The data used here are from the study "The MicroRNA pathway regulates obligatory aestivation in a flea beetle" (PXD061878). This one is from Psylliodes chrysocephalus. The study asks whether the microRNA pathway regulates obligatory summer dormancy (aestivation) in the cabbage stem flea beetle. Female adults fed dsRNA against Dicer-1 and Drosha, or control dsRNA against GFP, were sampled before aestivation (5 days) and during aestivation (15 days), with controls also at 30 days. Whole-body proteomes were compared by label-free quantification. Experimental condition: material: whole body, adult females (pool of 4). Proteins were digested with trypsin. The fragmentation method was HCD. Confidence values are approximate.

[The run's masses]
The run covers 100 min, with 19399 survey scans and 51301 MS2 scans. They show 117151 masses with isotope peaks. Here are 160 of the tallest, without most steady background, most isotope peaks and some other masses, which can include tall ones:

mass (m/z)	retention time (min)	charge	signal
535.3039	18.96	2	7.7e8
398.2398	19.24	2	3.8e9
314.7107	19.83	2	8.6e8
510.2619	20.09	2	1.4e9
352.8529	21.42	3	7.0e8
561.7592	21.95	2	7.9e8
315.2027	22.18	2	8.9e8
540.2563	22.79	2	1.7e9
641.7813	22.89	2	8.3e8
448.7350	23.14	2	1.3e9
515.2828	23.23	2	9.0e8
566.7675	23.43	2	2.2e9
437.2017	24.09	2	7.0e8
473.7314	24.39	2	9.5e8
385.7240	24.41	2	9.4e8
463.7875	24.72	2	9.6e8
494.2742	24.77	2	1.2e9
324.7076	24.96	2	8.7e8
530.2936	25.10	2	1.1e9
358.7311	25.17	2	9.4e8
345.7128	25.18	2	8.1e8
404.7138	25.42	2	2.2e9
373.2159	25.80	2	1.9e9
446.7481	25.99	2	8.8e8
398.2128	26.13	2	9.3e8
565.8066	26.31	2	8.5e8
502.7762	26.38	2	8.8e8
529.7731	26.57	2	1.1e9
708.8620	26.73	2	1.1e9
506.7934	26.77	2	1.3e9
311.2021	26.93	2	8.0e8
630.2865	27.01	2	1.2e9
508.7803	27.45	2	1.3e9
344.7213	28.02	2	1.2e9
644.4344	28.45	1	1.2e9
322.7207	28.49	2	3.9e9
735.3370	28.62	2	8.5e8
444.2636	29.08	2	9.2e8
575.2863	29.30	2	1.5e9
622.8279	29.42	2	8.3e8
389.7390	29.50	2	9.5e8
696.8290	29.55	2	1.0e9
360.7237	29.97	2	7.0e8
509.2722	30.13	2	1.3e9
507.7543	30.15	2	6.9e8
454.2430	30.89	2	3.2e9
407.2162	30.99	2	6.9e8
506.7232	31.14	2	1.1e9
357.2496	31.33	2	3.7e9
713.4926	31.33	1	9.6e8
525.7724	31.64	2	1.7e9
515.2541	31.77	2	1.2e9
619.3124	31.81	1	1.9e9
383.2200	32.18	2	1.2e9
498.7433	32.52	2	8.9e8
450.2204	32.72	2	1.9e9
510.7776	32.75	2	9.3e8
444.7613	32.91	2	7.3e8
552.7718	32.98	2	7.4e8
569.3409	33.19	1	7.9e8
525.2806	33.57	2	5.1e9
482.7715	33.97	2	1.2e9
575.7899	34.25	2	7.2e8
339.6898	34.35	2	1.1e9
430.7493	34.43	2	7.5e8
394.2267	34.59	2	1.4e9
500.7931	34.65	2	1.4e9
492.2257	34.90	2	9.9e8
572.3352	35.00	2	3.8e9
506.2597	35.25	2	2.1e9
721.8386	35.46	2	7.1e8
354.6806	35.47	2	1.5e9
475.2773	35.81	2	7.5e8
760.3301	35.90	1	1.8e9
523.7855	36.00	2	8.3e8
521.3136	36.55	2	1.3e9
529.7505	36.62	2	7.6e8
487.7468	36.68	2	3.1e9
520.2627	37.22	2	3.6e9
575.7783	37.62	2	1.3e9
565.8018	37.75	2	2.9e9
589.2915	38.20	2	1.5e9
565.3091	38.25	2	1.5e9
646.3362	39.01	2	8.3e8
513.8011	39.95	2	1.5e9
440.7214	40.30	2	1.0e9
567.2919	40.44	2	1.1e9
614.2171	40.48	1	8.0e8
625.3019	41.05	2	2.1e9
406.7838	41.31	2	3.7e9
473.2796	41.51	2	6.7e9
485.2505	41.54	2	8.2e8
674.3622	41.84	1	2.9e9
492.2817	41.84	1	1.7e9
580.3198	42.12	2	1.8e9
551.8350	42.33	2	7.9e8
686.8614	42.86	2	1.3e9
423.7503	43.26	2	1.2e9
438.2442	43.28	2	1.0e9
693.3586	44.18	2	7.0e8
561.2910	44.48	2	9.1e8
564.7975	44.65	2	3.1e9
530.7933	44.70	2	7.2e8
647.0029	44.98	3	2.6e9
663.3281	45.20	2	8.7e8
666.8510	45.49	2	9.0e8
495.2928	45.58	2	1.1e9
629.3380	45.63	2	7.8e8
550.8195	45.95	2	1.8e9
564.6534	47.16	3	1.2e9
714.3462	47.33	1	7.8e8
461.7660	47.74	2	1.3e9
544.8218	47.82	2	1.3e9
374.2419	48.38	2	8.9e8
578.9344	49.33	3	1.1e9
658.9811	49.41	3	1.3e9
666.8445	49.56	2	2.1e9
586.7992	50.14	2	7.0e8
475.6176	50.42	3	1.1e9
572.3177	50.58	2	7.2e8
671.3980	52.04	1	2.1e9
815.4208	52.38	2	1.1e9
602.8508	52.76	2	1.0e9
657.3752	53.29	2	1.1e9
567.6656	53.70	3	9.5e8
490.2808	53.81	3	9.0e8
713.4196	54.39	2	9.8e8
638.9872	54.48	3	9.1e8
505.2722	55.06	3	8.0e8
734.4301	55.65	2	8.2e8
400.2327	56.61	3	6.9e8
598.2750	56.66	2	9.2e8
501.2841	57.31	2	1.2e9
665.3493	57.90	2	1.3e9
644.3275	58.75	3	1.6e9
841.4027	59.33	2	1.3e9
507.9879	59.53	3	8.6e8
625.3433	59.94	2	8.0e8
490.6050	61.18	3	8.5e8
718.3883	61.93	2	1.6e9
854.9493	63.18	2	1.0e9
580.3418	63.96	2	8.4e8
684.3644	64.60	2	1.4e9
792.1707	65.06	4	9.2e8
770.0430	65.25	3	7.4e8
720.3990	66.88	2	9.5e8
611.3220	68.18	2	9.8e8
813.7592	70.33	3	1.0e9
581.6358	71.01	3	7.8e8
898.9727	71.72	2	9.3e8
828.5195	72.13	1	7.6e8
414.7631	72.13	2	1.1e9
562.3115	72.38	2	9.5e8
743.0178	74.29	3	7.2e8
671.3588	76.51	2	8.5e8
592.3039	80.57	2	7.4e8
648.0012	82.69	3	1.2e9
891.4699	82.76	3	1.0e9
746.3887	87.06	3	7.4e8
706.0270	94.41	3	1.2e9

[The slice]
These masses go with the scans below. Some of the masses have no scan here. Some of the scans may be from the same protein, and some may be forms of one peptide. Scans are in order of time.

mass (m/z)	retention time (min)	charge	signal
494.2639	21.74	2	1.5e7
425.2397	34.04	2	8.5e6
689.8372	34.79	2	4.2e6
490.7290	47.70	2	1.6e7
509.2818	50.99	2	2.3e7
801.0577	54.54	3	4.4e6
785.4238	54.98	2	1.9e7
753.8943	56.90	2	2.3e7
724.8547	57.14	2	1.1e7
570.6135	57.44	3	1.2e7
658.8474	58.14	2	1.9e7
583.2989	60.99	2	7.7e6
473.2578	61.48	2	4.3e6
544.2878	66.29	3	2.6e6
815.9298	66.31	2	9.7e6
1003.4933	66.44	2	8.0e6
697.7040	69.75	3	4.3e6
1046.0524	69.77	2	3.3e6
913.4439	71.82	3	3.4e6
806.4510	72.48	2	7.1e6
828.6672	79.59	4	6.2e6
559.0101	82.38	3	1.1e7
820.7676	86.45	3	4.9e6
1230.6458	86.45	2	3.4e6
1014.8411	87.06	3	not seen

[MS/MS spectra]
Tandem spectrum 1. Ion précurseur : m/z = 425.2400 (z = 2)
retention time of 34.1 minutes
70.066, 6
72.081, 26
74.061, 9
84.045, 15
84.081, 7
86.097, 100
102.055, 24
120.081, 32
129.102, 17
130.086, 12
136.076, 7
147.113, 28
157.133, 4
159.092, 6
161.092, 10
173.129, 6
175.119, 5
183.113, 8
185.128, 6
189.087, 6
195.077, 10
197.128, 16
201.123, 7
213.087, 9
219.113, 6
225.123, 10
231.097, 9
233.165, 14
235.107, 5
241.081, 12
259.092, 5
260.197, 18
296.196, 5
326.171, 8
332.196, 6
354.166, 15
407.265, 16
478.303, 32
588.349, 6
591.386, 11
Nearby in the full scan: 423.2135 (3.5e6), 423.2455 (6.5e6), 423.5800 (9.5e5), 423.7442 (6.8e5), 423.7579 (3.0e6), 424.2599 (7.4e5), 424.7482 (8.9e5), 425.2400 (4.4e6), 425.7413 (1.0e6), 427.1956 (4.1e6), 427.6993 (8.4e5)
Peak labels: y(1)+ +K 147.113; y(2)+ +I 260.197; y(3)+ +F 407.265; y(4)+ +A 478.303; y(5)+ +I 591.386; y(5)++ 296.196; b(2)+ +EE 259.092; y(1)-H2O+ 129.102; y(1)-NH3+ 130.086; b(2)-H2O+ 241.081; b(3)-H2O+ 354.166; a(1)+ 102.055; a(2)+ 231.097; internal IA-CO 157.133; internal IA 185.128; internal AF 219.113; internal IAF 332.196; immonium E-H2O 84.045; immonium K-NH3 84.081; immonium L/I 86.097; immonium F 120.081
Match: EEIAFIK
Confidence in the match: likely, 75%
Alternative assignments: EEIAFLK [unlikely, 25%]
I/L variants: identical fragment masses.
From: Beta-glucosidase (PSYICH_LOCUS7477, A0A9P0CQF7)

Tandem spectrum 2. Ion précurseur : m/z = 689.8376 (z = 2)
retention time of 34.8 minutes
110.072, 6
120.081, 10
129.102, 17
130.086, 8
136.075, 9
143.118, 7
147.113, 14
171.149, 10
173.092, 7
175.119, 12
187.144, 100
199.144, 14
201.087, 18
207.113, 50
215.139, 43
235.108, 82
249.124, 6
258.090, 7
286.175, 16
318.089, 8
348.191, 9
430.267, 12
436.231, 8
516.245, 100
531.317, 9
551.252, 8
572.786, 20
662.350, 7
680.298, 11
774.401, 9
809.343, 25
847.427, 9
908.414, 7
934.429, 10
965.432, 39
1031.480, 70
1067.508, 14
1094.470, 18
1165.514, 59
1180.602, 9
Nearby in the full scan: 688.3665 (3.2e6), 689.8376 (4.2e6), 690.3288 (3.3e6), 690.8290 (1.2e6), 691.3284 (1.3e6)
Peak labels: y(1)+ +K 147.113; y(4)+ +PSV 430.267; y(5)+ +T 531.317; y(7)+ +QD 774.401; y(8)+ +C[+57.0215] 934.429; y(9)+ +P 1031.480; y(9)++ 516.245; y(10)++ +L 572.786; b(2)+ +SF 235.108; b(3)+ +L 348.191; y(1)-H2O+ 129.102; y(1)-NH3+ 130.086; a(2)+ 207.113; internal PC[+57.0215] 258.090; immonium F 120.081
Match: SFLPC[+57.0215]QDTPSVK
Confidence in the match: confident, 99%
From: Peptidase M1 leukotriene A4 hydrolase/aminopeptidase C-terminal domain-containing protein (PSYICH_LOCUS8474, A0A9P0GG77)
Probable co-eluting peptide: TIAEGVEEDFNR/2 at m/z 690.33, with y(1)+ 175.119; b(2)+ 215.139; b(3)+ 286.175; y(3)+ 436.231; y(5)+ 680.298; y(6)+ 809.343; y(7)+ 908.414; y(8)+ 965.432; y(9)+ 1094.470; y(10)+ 1165.514

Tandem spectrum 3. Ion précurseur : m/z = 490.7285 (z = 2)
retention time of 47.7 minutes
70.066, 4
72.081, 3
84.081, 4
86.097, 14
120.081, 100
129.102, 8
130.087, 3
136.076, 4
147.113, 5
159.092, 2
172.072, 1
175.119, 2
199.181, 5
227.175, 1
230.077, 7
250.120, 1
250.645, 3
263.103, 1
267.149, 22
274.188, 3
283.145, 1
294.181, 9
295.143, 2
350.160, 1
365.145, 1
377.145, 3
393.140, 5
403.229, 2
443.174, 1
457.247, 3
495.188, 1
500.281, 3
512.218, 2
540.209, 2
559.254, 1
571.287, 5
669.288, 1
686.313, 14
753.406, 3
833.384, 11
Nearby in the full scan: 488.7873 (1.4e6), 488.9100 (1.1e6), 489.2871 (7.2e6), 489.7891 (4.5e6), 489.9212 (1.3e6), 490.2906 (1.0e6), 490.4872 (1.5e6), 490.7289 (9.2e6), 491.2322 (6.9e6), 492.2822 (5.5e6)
Peak labels: y(1)+ +K 147.113; y(2)+ +F 294.181; y(3)+ +Y 457.247; y(4)+ +N 571.287; y(5)+ +D 686.313; y(6)+ +F 833.384; b(2)+ +FF 295.143; y(1)-H2O+ 129.102; y(1)-NH3+ 130.087; y(5)-NH3+ 669.288; a(2)+ 267.149; internal DN 230.077; internal FD 263.103; internal FDN 377.145; internal DNY 393.140; internal FDNY 540.209; immonium K-NH3 84.081; immonium F 120.081; immonium Y 136.076
Match: FFDNYFK
Confidence in the match: confident, 99%
From: Peptidase M1 leukotriene A4 hydrolase/aminopeptidase C-terminal domain-containing protein (PSYICH_LOCUS8474, A0A9P0GG77)

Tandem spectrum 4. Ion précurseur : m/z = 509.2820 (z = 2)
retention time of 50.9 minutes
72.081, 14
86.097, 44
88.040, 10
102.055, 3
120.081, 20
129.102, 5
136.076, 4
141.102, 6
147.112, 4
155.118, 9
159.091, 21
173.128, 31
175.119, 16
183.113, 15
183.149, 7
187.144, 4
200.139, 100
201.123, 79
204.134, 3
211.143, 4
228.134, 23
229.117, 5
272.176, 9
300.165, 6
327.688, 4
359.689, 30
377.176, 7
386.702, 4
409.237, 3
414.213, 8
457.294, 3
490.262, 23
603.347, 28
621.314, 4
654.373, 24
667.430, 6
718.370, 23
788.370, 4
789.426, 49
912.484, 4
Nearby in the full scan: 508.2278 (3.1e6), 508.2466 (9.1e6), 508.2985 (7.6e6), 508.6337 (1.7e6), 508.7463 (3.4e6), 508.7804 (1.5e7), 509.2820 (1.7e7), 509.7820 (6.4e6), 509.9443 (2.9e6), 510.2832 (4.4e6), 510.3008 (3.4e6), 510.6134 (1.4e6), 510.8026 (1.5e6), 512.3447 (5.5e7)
Peak labels: y(1)+ +R 175.119; y(3)+ +SD 377.176; y(4)+ +L 490.262; y(5)+ +I 603.347; y(6)+ +W 789.426; b(2)+ +NI 228.134; b(3)+ +W 414.213; y(6)-NH3++ 386.702; a(2)+ 200.139; internal LS-CO 173.128; internal LS-H2O 183.113; internal LS 201.123; immonium L/I 86.097; immonium D 88.040; immonium W 159.091
Match: NIWILSDR isolated at M+1
Confidence in the match: confident, 99%
From: Yellow-c (PSYICH_LOCUS15065, A0A9P0D719)

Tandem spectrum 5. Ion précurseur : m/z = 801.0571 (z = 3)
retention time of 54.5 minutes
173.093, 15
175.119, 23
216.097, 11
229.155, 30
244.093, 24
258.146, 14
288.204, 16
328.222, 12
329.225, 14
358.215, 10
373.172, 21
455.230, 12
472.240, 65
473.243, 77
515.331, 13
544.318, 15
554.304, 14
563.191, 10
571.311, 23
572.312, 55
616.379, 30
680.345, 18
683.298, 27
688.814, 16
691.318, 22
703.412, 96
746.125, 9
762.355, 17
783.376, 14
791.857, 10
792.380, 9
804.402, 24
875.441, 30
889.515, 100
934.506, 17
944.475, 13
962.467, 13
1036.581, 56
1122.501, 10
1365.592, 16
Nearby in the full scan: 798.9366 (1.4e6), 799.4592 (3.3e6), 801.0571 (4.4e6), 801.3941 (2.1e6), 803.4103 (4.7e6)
Peak labels: y(1)+ +R 175.119; y(2)+ +L 288.204; y(4)+ +QV 515.331; y(5)+ +T 616.379; y(6)+ +S 703.412; y(8)+ +SV 889.515; y(9)+ +F 1036.581; b(2)+ +TA 173.093; b(6)+ 691.318; b(7)+ +L 804.402; b(8)+ +A 875.441; b(9)+ +S 962.467; b(10)+ +C[+57.0215] 1122.501; b(12)+ +NE 1365.592; b(12)++ 683.298; internal NE-CO 216.097; internal NE 244.093
Match: TAYFHALASC[+57.0215]NEFSVSTQVLR
Confidence in the match: confident, 99%
From: Yellow-c (PSYICH_LOCUS15065, A0A9P0D719)

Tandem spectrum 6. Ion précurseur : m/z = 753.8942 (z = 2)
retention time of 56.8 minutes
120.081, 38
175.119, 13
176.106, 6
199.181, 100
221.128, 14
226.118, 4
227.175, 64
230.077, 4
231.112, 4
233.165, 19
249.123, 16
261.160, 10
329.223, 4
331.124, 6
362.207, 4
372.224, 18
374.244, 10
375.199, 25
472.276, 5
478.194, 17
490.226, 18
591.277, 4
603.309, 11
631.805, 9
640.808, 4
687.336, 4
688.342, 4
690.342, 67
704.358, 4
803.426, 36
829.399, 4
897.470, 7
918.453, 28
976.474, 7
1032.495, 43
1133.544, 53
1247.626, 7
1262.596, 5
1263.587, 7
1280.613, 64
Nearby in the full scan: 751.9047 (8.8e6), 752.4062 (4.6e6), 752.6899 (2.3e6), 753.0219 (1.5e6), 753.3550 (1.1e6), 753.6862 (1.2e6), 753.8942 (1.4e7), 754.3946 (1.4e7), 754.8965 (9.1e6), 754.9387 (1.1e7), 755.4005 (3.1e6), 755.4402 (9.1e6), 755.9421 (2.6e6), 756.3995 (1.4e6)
Peak labels: y(1)+ +R 175.119; y(3)+ +AE 375.199; y(4)+ +D 490.226; y(5)+ +I 603.309; y(6)+ +S 690.342; y(7)+ +I 803.426; y(8)+ +D 918.453; y(9)+ +N 1032.495; y(10)+ +T 1133.544; y(11)+ +F 1280.613; y(11)++ 640.808; b(2)+ +LI 227.175; b(3)+ +F 374.244; b(6)+ +TND 704.358; y(11)-H2O+ 1262.596; y(11)-NH3+ 1263.587; y(11)-H2O++ 631.805; y(12)-H2O++ 688.342; b(6)-NH3+ 687.336; a(2)+ 199.181; internal FT-CO 221.128; internal ND 230.077; internal FT-H2O 231.112; internal FT 249.123; internal TND 331.124; internal FTND 478.194; immonium F 120.081
Match: LIFTNDISIDAER
Confidence in the match: confident, 99%
From: Yellow-c (PSYICH_LOCUS15065, A0A9P0D719)
Probable co-eluting peptide: FITGLFDDQVPQK/2 at m/z 754.39, with b(2)+ 261.160; b(3)+ 362.207; y(3)+ 372.224; y(8)+ 976.474; y(11)+ 1247.626

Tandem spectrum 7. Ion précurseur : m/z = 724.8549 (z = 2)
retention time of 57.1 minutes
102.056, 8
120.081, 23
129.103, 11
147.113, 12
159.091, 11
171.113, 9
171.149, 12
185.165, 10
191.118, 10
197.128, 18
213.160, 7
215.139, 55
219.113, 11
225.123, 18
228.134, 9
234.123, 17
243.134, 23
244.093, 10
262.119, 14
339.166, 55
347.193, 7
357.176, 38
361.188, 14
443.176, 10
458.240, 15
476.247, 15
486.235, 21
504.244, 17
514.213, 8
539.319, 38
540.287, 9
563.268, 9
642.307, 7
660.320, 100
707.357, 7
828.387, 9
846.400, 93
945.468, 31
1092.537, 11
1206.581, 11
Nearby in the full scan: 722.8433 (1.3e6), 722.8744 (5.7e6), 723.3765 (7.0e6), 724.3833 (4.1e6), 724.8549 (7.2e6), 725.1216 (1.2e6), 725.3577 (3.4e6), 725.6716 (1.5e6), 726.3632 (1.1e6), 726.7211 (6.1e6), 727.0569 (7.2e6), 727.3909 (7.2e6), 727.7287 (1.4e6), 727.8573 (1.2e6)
Peak labels: y(1)+ +K 147.113; y(3)+ +EA 347.193; y(5)+ +SE 563.268; y(6)+ +P 660.320; y(7)+ +W 846.400; y(8)+ +V 945.468; y(9)+ +F 1092.537; y(10)+ +N 1206.581; b(2)+ +EL 243.134; b(3)+ +N 357.176; b(4)+ +F 504.244; y(1)-H2O+ 129.103; y(6)-H2O+ 642.307; y(7)-H2O+ 828.387; b(2)-H2O+ 225.123; b(3)-H2O+ 339.166; b(4)-H2O+ 486.235; a(1)+ 102.056; a(2)+ 215.139; internal LN 228.134; internal NF-CO 234.123; internal NF 262.119; internal NFV 361.188; internal PSEE 443.176; internal PSEEA 514.213; immonium F 120.081; immonium W 159.091
Match: ELNFVWPSEEAK
Confidence in the match: confident, 99%
From: Yellow-c (PSYICH_LOCUS15065, A0A9P0D719)

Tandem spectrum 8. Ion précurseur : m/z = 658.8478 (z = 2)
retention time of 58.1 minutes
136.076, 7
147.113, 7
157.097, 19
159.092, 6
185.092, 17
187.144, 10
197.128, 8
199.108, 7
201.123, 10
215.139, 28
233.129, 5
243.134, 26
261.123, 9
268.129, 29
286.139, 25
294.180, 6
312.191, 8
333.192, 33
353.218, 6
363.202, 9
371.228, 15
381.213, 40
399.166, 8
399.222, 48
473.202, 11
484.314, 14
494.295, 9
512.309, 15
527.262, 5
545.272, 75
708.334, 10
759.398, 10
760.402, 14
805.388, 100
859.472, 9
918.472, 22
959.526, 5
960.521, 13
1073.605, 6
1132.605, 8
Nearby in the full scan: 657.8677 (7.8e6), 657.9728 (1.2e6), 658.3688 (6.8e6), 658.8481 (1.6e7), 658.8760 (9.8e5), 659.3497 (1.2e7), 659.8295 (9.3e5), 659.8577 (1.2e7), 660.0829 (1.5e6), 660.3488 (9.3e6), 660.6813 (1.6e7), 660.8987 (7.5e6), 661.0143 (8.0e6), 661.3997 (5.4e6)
Peak labels: y(1)+ +K 147.113; y(2)+ +W 333.192; y(4)+ +PD 545.272; y(5)+ +Y 708.334; y(6)+ +P 805.388; y(7)+ +I 918.472; y(9)+ +TL 1132.605; b(2)+ +SP 185.092; b(3)+ +T 286.139; b(4)+ +L 399.222; b(5)+ +I 512.309; y(4)-H2O+ 527.262; b(3)-H2O+ 268.129; b(4)-H2O+ 381.213; b(5)-H2O+ 494.295; a(2)+ 157.097; a(4)+ 371.228; a(5)+ 484.314; internal TL-CO 187.144; internal TL-H2O 197.128; internal PT 199.108; internal TL 215.139; internal PY-CO 233.129; internal PY 261.123; internal PTL-H2O 294.180; internal PTL 312.191; internal PDW 399.166; internal PYPD 473.202; immonium Y 136.076; immonium W 159.092
Match: SPTLIPYPDWK
Confidence in the match: confident, 99%
From: Yellow-c (PSYICH_LOCUS15065, A0A9P0D719)

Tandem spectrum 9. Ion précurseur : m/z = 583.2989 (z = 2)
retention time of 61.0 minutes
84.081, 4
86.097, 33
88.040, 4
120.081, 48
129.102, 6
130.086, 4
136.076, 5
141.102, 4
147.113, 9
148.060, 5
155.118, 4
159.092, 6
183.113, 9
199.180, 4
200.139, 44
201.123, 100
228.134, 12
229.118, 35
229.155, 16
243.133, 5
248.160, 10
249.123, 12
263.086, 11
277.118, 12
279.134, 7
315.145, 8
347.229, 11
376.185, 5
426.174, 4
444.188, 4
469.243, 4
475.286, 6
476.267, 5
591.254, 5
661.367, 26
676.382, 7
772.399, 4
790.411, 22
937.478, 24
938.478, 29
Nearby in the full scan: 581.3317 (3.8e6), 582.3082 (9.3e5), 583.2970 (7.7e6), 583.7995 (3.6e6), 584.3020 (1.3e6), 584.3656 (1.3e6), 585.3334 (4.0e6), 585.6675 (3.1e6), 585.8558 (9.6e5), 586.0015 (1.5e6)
Peak labels: y(1)+ +K 147.113; y(2)+ +T 248.160; y(3)+ +V 347.229; y(4)+ +Q 475.286; y(5)+ +W 661.367; y(6)+ +E 790.411; y(7)+ +F 937.478; y(7)++ 469.243; b(2)+ +DL 229.118; b(3)+ +F 376.185; y(1)-H2O+ 129.102; y(1)-NH3+ 130.086; y(6)-H2O+ 772.399; a(1)+ 88.040; a(2)+ 201.123; internal QV-CO 200.139; internal QV 228.134; internal FE-CO 249.123; internal FE 277.118; internal WQ 315.145; internal EWQ-H2O 426.174; internal EWQ 444.188; internal FEWQ 591.254; immonium K-NH3 84.081; immonium L/I 86.097; immonium F 120.081; immonium W 159.092
Match: DLFEWQVTK
Confidence in the match: confident, 99%
From: Peptidase M1 leukotriene A4 hydrolase/aminopeptidase C-terminal domain-containing protein (PSYICH_LOCUS8474, A0A9P0GG77)

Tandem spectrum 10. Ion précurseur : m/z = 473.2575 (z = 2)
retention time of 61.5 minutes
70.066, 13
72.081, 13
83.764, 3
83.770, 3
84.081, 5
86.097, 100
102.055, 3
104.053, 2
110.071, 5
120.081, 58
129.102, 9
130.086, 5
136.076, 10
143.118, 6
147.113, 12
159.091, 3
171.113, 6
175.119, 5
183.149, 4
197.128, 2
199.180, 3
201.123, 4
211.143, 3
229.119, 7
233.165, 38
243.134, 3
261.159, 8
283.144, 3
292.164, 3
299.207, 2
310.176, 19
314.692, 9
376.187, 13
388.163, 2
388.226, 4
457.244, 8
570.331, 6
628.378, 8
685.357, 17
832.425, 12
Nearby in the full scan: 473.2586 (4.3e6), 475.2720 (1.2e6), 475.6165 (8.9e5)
Peak labels: y(1)+ +K 147.113; y(2)+ +Y 310.176; y(3)+ +F 457.244; y(4)+ +L 570.331; y(5)+ +D 685.357; y(6)+ +F 832.425; b(2)+ +LF 261.159; b(3)+ +D 376.187; y(1)-H2O+ 129.102; y(1)-NH3+ 130.086; y(2)-H2O+ 292.164; a(2)+ 233.165; internal DL-CO 201.123; internal DL 229.119; immonium K-NH3 84.081; immonium L/I 86.097; immonium F 120.081; immonium Y 136.076
Match: LFDLFYK
Confidence in the match: confident, 99%
From: a variant or close relative of Peptidase M1 leukotriene A4 hydrolase/aminopeptidase C-terminal domain-containing protein (PSYICH_LOCUS8474, A0A9P0GG77)

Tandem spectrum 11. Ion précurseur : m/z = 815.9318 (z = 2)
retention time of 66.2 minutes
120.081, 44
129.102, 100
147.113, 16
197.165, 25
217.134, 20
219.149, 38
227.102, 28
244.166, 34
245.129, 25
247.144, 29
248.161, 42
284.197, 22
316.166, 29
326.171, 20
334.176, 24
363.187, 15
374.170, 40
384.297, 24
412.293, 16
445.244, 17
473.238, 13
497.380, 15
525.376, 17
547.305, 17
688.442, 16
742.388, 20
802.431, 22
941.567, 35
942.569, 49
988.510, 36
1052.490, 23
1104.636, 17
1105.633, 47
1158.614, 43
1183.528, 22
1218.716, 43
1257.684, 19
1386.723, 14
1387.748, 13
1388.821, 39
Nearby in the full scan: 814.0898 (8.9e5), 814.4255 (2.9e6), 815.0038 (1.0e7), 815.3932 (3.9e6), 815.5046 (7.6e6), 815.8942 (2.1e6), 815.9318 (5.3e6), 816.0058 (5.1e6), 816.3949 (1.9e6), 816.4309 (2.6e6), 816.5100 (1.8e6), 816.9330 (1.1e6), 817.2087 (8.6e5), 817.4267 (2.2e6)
Peak labels: y(1)+ +K 147.113; y(2)+ +P 244.166; y(7)+ 802.431; y(8)+ +W 988.510; y(10)+ +GL 1158.614; y(11)+ +V 1257.684; y(12)+ +E 1386.723; y(13)++ +P 742.388; b(2)+ +FP 245.129; b(3)+ +E 374.170; b(4)+ +V 473.238; y(1)-H2O+ 129.102; a(2)+ 217.134; a(4)+ 445.244; internal PEV 326.171; immonium F 120.081
Match: FPEVGLWTTINEPK
Confidence in the match: confident, 99%
From: Beta-glucosidase (PSYICH_LOCUS7477, A0A9P0CQF7)

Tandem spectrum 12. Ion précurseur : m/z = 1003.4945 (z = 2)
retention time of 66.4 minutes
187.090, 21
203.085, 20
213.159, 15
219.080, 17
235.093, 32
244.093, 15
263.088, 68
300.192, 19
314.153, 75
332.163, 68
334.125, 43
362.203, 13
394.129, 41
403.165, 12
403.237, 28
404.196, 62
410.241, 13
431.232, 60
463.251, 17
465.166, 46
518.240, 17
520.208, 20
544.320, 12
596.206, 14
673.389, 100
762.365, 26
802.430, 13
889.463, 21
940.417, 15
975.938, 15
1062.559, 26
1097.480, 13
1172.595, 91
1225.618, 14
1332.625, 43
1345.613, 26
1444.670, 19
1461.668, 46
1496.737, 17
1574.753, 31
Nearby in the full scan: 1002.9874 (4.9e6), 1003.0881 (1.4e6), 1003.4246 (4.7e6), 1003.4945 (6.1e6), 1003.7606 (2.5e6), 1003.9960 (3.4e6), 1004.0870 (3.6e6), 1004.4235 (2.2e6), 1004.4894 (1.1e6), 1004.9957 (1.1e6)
Peak labels: y(3)+ +NTK 362.203; y(4)+ +T 463.251; y(6)+ +PL 673.389; y(7)+ +E 802.430; y(8)+ +S 889.463; y(10)+ +PW 1172.595; y(11)+ +C[+57.0215] 1332.625; y(12)+ +E 1461.668; y(13)+ +I 1574.753; b(2)+ +MS 219.080; b(3)+ +I 332.163; b(4)+ +V 431.232; b(5)+ +I 544.320; b(3)-H2O+ 314.153; a(4)+ 403.237; internal IV 213.159; internal SIV 300.192; internal IEC[+57.0215] 403.165
Match: MSIVIEC[+57.0215]PWSEPLTNTK isolated at M+1
Confidence in the match: confident, 99%
From: Beta-glucosidase (PSYICH_LOCUS7477, A0A9P0CQF7)

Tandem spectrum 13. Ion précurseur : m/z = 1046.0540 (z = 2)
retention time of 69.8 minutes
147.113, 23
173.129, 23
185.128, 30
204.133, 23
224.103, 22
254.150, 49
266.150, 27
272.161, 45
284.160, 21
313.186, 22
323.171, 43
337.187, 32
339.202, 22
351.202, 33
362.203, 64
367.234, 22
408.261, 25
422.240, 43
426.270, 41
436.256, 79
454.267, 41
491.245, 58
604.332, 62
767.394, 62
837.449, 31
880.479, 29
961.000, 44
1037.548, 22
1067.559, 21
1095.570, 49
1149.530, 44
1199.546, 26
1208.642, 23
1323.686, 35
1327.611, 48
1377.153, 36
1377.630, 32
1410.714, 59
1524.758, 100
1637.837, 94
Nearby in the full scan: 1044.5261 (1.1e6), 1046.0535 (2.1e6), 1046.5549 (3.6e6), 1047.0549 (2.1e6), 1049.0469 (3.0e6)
Peak labels: y(1)+ +K 147.113; y(3)+ +SQ 362.203; y(4)+ +E 491.245; y(5)+ +L 604.332; y(6)+ +Y 767.394; y(7)+ +L 880.479; y(9)+ +SQ 1095.570; y(10)+ +L 1208.642; y(11)+ +D 1323.686; y(12)+ +S 1410.714; y(13)+ +N 1524.758; y(14)+ +L 1637.837; y(17)++ +PSV 961.000; b(5)+ 454.267; b(4)-H2O+ 337.187; b(5)-H2O+ 436.256; a(5)+ 426.270; prec-NH3++ 1037.548; internal PSV-H2O 266.150; internal PSV 284.160
Match: IGPSVLNSDLSQLYLESQK
Confidence in the match: confident, 99%
From: Ribulose-phosphate 3-epimerase (PSYICH_LOCUS12911, A0A9P0D7Z8)

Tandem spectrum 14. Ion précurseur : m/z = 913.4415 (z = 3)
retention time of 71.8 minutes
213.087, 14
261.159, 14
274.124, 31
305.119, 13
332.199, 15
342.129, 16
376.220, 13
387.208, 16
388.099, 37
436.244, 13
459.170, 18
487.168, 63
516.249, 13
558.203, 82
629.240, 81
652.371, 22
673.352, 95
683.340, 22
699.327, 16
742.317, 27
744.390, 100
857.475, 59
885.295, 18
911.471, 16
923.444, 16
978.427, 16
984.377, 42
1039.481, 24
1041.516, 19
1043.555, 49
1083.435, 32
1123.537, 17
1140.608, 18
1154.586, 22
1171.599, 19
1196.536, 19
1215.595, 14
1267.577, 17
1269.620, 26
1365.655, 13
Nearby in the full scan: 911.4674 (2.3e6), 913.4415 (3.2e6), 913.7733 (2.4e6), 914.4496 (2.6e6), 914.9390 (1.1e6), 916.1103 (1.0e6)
Peak labels: y(4)+ 376.220; y(7)+ +PEA 673.352; y(8)+ +A 744.390; y(9)+ +I 857.475; y(10)+ +W 1043.555; b(2)+ +IC[+57.0215] 274.124; b(3)+ +I 387.208; b(4)+ +E 516.249; y(11)-NH3+ 1154.586; b(8)-H2O+ 978.427
Match: IC[+57.0215]IEYETSPDASSLQWIAPEATAGK isolated at M+1
Confidence in the match: probable, 90%
From: Peptidase M1 leukotriene A4 hydrolase/aminopeptidase C-terminal domain-containing protein (PSYICH_LOCUS8474, A0A9P0GG77)

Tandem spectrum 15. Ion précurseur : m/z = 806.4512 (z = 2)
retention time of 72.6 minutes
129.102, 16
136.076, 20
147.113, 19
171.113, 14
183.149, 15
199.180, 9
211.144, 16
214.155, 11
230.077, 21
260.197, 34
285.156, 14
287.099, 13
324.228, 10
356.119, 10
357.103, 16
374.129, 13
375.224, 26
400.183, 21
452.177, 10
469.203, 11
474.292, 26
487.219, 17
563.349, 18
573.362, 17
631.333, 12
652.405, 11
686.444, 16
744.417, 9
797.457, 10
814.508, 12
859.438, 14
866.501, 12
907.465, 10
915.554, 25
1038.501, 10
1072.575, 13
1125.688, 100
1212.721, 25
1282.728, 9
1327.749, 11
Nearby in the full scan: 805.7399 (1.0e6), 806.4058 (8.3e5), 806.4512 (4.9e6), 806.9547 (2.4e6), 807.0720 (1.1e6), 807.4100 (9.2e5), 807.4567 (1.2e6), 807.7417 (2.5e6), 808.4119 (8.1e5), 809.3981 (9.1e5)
Peak labels: y(1)+ +K 147.113; y(2)+ +L 260.197; y(3)+ +D 375.224; y(4)+ +V 474.292; y(5)+ +V 573.362; y(6)+ +L 686.444; y(7)+ +Q 814.508; y(8)+ +T 915.554; y(10)+ +PL 1125.688; y(10)++ 563.349; y(11)+ +S 1212.721; y(12)+ +D 1327.749; b(2)+ +IG 171.113; b(3)+ +N 285.156; b(4)+ +D 400.183; b(5)+ +S 487.219; y(1)-H2O+ 129.102; b(5)-H2O+ 469.203; internal PL-CO 183.149; internal PL 211.144; internal ND 230.077; internal GND 287.099; internal GNDS 374.129; internal PLTQLV 652.405
Match: IGNDSPLTQLVVDLK
Confidence in the match: confident, 99%
From: Peptidase M1 leukotriene A4 hydrolase/aminopeptidase C-terminal domain-containing protein (PSYICH_LOCUS8474, A0A9P0GG77)

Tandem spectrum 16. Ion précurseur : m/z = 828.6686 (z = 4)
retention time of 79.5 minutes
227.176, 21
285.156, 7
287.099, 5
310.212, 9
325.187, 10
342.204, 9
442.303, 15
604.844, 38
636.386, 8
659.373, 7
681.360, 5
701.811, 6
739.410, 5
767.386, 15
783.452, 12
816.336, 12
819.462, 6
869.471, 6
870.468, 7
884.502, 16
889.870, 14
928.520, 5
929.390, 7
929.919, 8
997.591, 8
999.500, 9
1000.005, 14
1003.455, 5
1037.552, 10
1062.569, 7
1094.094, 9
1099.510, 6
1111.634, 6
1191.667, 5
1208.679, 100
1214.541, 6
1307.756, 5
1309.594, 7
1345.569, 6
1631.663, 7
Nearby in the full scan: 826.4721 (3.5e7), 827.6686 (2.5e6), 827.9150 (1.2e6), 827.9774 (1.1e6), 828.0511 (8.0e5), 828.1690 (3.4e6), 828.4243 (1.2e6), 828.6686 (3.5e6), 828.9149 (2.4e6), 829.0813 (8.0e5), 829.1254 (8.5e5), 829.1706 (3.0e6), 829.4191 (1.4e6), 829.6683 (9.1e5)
Peak labels: y(4)+ 442.303; y(6)+ +GH 636.386; y(7)+ +F 783.452; y(8)+ +T 884.502; y(9)+ +L 997.591; y(10)+ +N 1111.634; y(11)+ +P 1208.679; y(11)++ 604.844; y(12)+ +V 1307.756; b(2)+ +LL 227.176; b(3)+ +D 342.204; y(11)-NH3+ 1191.667; internal DGN 287.099; internal PNL 325.187
Match: LLDN[+0.9840]GADYLHLDVMDGNFVPNLTFGHPVVK
Confidence in the match: possible, 40%
Alternative assignments: LLDNGADYLHLDVMDGNFVPNLTFGHPVVK isolated at M+1 [unlikely, 35%]; LLDNGADYLHLDVMDGN[+0.9840]FVPNLTFGHPVVK [unlikely, 5%]
From: Ribulose-phosphate 3-epimerase (PSYICH_LOCUS12911, A0A9P0D7Z8), if the peptide is right

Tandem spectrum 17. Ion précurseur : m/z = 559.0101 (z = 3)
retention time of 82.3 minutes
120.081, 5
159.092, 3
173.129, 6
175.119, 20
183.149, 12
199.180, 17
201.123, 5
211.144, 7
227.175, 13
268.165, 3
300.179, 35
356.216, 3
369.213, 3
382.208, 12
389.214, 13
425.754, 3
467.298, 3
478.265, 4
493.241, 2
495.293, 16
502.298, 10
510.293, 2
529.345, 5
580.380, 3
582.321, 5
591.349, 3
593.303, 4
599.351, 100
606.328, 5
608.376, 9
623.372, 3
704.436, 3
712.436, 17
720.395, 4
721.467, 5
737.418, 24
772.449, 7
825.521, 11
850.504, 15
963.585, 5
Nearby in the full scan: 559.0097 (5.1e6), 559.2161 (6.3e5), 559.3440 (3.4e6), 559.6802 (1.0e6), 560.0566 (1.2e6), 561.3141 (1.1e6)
Peak labels: y(1)+ +R 175.119; y(3)+ +VD 389.214; y(4)+ +I 502.298; y(5)+ +P 599.351; y(5)++ 300.179; y(6)+ +I 712.436; y(7)+ +L 825.521; b(2)+ +IL 227.175; b(3)+ +E 356.216; b(5)+ +PG 510.293; b(6)+ +L 623.372; b(7)+ +N 737.418; b(8)+ +I 850.504; b(9)+ +L 963.585; y(5)-NH3+ 582.321; b(7)-NH3+ 720.395; a(2)+ 199.180; internal IP-CO 183.149; internal IP 211.144; internal PGL 268.165; internal PGLN 382.208; internal PGLNI 495.293; internal PGLNIL 608.376
Match: ILEPGLNILIPIVDR
Confidence in the match: confident, 99%
From: Band 7 domain-containing protein (PSYICH_LOCUS11807, A0A9P0D6X3)

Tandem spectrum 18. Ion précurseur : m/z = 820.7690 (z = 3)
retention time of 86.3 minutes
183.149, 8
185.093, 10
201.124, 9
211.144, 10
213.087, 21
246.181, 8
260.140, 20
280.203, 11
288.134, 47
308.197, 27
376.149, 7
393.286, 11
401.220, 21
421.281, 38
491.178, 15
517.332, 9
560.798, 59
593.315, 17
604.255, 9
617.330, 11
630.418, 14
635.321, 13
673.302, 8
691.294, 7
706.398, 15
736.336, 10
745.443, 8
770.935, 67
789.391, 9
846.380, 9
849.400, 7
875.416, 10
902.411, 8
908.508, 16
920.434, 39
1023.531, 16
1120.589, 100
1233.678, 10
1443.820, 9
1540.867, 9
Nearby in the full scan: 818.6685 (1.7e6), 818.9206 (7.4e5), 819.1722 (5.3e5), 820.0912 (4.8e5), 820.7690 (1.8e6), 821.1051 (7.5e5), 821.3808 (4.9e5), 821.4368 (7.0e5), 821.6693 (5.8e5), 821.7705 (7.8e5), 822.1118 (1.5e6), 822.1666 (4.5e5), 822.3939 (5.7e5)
Peak labels: y(2)+ +VK 246.181; y(5)+ +SLA 517.332; y(6)+ +I 630.418; y(7)+ +D 745.443; y(8)+ +Y 908.508; y(9)+ +D 1023.531; y(10)+ +P 1120.589; y(10)++ 560.798; y(11)+ +I 1233.678; y(11)++ 617.330; y(13)+ +PI 1443.820; y(14)+ +P 1540.867; y(14)++ 770.935; b(2)+ +TW 288.134; b(3)+ +L 401.220; b(5)+ +YA 635.321; b(7)+ +PG 789.391; b(8)+ +M 920.434; b(8)-H2O+ 902.411; a(2)+ 260.140; internal PI-CO 183.149; internal PD-CO 185.093; internal IS 201.124; internal PI 211.144; internal PD 213.087; internal PPI 308.197; internal PDY 376.149; internal PPII 421.281; internal PDYD 491.178; internal PGMPPI 593.315; internal PDYDIS 691.294
Match: TWLYAPGMPPIIPDYDISLAVK
Confidence in the match: confident, 99%
From: Peptidase M1 leukotriene A4 hydrolase/aminopeptidase C-terminal domain-containing protein (PSYICH_LOCUS8474, A0A9P0GG77)

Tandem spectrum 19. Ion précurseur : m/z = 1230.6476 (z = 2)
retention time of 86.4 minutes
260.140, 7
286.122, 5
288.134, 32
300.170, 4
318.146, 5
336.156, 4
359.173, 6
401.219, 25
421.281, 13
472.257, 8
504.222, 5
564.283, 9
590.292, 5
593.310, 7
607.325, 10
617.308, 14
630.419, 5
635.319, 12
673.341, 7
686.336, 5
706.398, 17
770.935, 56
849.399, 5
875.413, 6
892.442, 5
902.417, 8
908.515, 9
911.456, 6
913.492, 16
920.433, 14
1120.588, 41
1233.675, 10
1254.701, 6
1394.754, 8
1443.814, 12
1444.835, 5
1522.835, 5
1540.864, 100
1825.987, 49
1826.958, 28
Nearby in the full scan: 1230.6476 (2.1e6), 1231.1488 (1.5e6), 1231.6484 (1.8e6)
Same neutral mass as scan 18, in a different charge state and at about the same time. Shared peaks include scan 18's b(8)+, y(6)+, y(8)+, y(10)+, y(11)+, y(13)+, y(14)+ and y(14)++.
Peak labels: y(6)+ 630.419; y(8)+ +YD 908.515; y(10)+ +PD 1120.588; y(11)+ +I 1233.675; y(13)+ +PI 1443.814; y(14)+ +P 1540.864; y(14)++ 770.935; y(17)+ +PGM 1825.987; y(17)++ 913.492; b(2)+ +TW 288.134; b(3)+ +L 401.219; b(4)+ +Y 564.283; b(5)+ +A 635.319; b(8)+ +PGM 920.433; b(5)-H2O+ 617.308; b(8)-H2O+ 902.417; a(2)+ 260.140; a(5)+ 607.325; a(8)+ 892.442; internal PGM 286.122; internal WL 300.170; internal PPII 421.281; internal PGMPPI 593.310
Match: TWLYAPGMPPIIPDYDISLAVK
Confidence in the match: probable, 90%
From: Peptidase M1 leukotriene A4 hydrolase/aminopeptidase C-terminal domain-containing protein (PSYICH_LOCUS8474, A0A9P0GG77)

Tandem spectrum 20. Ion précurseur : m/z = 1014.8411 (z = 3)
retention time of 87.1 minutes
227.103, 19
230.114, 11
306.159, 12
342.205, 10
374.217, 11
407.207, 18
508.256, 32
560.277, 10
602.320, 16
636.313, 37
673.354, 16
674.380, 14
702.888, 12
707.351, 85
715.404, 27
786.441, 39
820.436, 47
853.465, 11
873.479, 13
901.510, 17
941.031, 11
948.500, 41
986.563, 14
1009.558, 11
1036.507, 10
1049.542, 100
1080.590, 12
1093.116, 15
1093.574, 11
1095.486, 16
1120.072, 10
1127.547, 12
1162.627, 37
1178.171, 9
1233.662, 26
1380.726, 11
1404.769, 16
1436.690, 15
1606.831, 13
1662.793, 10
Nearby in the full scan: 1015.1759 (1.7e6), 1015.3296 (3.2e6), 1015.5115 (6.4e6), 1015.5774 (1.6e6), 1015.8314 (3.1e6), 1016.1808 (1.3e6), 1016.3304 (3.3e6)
Peak labels: y(2)+ +MR 306.159; y(3)+ +T 407.207; y(4)+ +T 508.256; y(5)+ +Q 636.313; y(6)+ +A 707.351; y(7)+ +L 820.436; y(8)+ +Q 948.500; y(9)+ +T 1049.542; y(10)+ +I 1162.627; y(11)+ +A 1233.662; y(12)+ +F 1380.726; y(14)+ +PE 1606.831; b(3)+ +IID 342.205; b(5)+ +PY 602.320; b(6)+ +L 715.404; b(7)+ +A 786.441; b(8)+ +S 873.479; b(13)+ 1436.690; b(15)+ +PE 1662.793; internal PE 227.103; internal TQ 230.114
Match: IIDPYLASYGVEDPEFAITQLAQTTMR
Confidence in the match: confident, 99%
From: Band 7 domain-containing protein (PSYICH_LOCUS11807, A0A9P0D6X3)

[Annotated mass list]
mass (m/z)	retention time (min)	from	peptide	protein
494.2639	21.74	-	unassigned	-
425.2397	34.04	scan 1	EEIAFIK (I or L uncertain)	Beta-glucosidase (A0A9P0CQF7)
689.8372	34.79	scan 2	SFLPC[+57.0215]QDTPSVK	Peptidase M1 leukotriene A4 hydrolase/aminopeptidase C-terminal domain-containing protein (A0A9P0GG77)
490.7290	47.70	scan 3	FFDNYFK	Peptidase M1 leukotriene A4 hydrolase/aminopeptidase C-terminal domain-containing protein (A0A9P0GG77)
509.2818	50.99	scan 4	NIWILSDR isolated at M+1	Yellow-c (A0A9P0D719)
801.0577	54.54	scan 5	TAYFHALASC[+57.0215]NEFSVSTQVLR	Yellow-c (A0A9P0D719)
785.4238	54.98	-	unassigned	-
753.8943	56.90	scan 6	LIFTNDISIDAER	Yellow-c (A0A9P0D719)
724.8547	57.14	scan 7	ELNFVWPSEEAK	Yellow-c (A0A9P0D719)
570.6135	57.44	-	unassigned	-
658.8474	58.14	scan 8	SPTLIPYPDWK	Yellow-c (A0A9P0D719)
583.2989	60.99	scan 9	DLFEWQVTK	Peptidase M1 leukotriene A4 hydrolase/aminopeptidase C-terminal domain-containing protein (A0A9P0GG77)
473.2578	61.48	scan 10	LFDLFYK	a variant or close relative of Peptidase M1 leukotriene A4 hydrolase/aminopeptidase C-terminal domain-containing protein (A0A9P0GG77)
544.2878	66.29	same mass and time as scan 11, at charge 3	FPEVGLWTTINEPK	Beta-glucosidase (A0A9P0CQF7)
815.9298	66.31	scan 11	FPEVGLWTTINEPK	Beta-glucosidase (A0A9P0CQF7)
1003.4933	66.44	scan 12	MSIVIEC[+57.0215]PWSEPLTNTK isolated at M+1	Beta-glucosidase (A0A9P0CQF7)
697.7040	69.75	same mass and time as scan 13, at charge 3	IGPSVLNSDLSQLYLESQK	Ribulose-phosphate 3-epimerase (A0A9P0D7Z8)
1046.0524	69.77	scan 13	IGPSVLNSDLSQLYLESQK	Ribulose-phosphate 3-epimerase (A0A9P0D7Z8)
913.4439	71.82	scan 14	IC[+57.0215]IEYETSPDASSLQWIAPEATAGK isolated at M+1	Peptidase M1 leukotriene A4 hydrolase/aminopeptidase C-terminal domain-containing protein (A0A9P0GG77)
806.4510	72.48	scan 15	IGNDSPLTQLVVDLK	Peptidase M1 leukotriene A4 hydrolase/aminopeptidase C-terminal domain-containing protein (A0A9P0GG77)
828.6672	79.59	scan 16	LLDN[+0.9840]GADYLHLDVMDGNFVPNLTFGHPVVK (only a guess)	Ribulose-phosphate 3-epimerase (A0A9P0D7Z8), if the peptide is right
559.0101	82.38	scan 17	ILEPGLNILIPIVDR	Band 7 domain-containing protein (A0A9P0D6X3)
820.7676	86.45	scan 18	TWLYAPGMPPIIPDYDISLAVK	Peptidase M1 leukotriene A4 hydrolase/aminopeptidase C-terminal domain-containing protein (A0A9P0GG77)
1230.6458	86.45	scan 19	TWLYAPGMPPIIPDYDISLAVK	Peptidase M1 leukotriene A4 hydrolase/aminopeptidase C-terminal domain-containing protein (A0A9P0GG77)
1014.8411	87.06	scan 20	IIDPYLASYGVEDPEFAITQLAQTTMR	Band 7 domain-containing protein (A0A9P0D6X3)

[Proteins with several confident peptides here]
- Scans 1, 11 and 12: 3 peptides of Beta-glucosidase (PSYICH_LOCUS7477, A0A9P0CQF7). These scans cover residues 176-189, 241-257 and 311-317 of its 496 residues.
- Scans 2, 3, 9, 10, 14, 15, 18 and 19: 7 peptides of Peptidase M1 leukotriene A4 hydrolase/aminopeptidase C-terminal domain-containing protein (PSYICH_LOCUS8474, A0A9P0GG77) or of its close relatives.
- Scans 4, 5, 6, 7 and 8: 5 peptides of Yellow-c (PSYICH_LOCUS15065, A0A9P0D719). These scans cover residues 28-39, 91-101, 263-283 and 355-375 of its 409 residues.
- Scans 17 and 20: 2 peptides of Band 7 domain-containing protein (PSYICH_LOCUS11807, A0A9P0D6X3). These scans cover residues 59-73 and 110-136 of its 368 residues.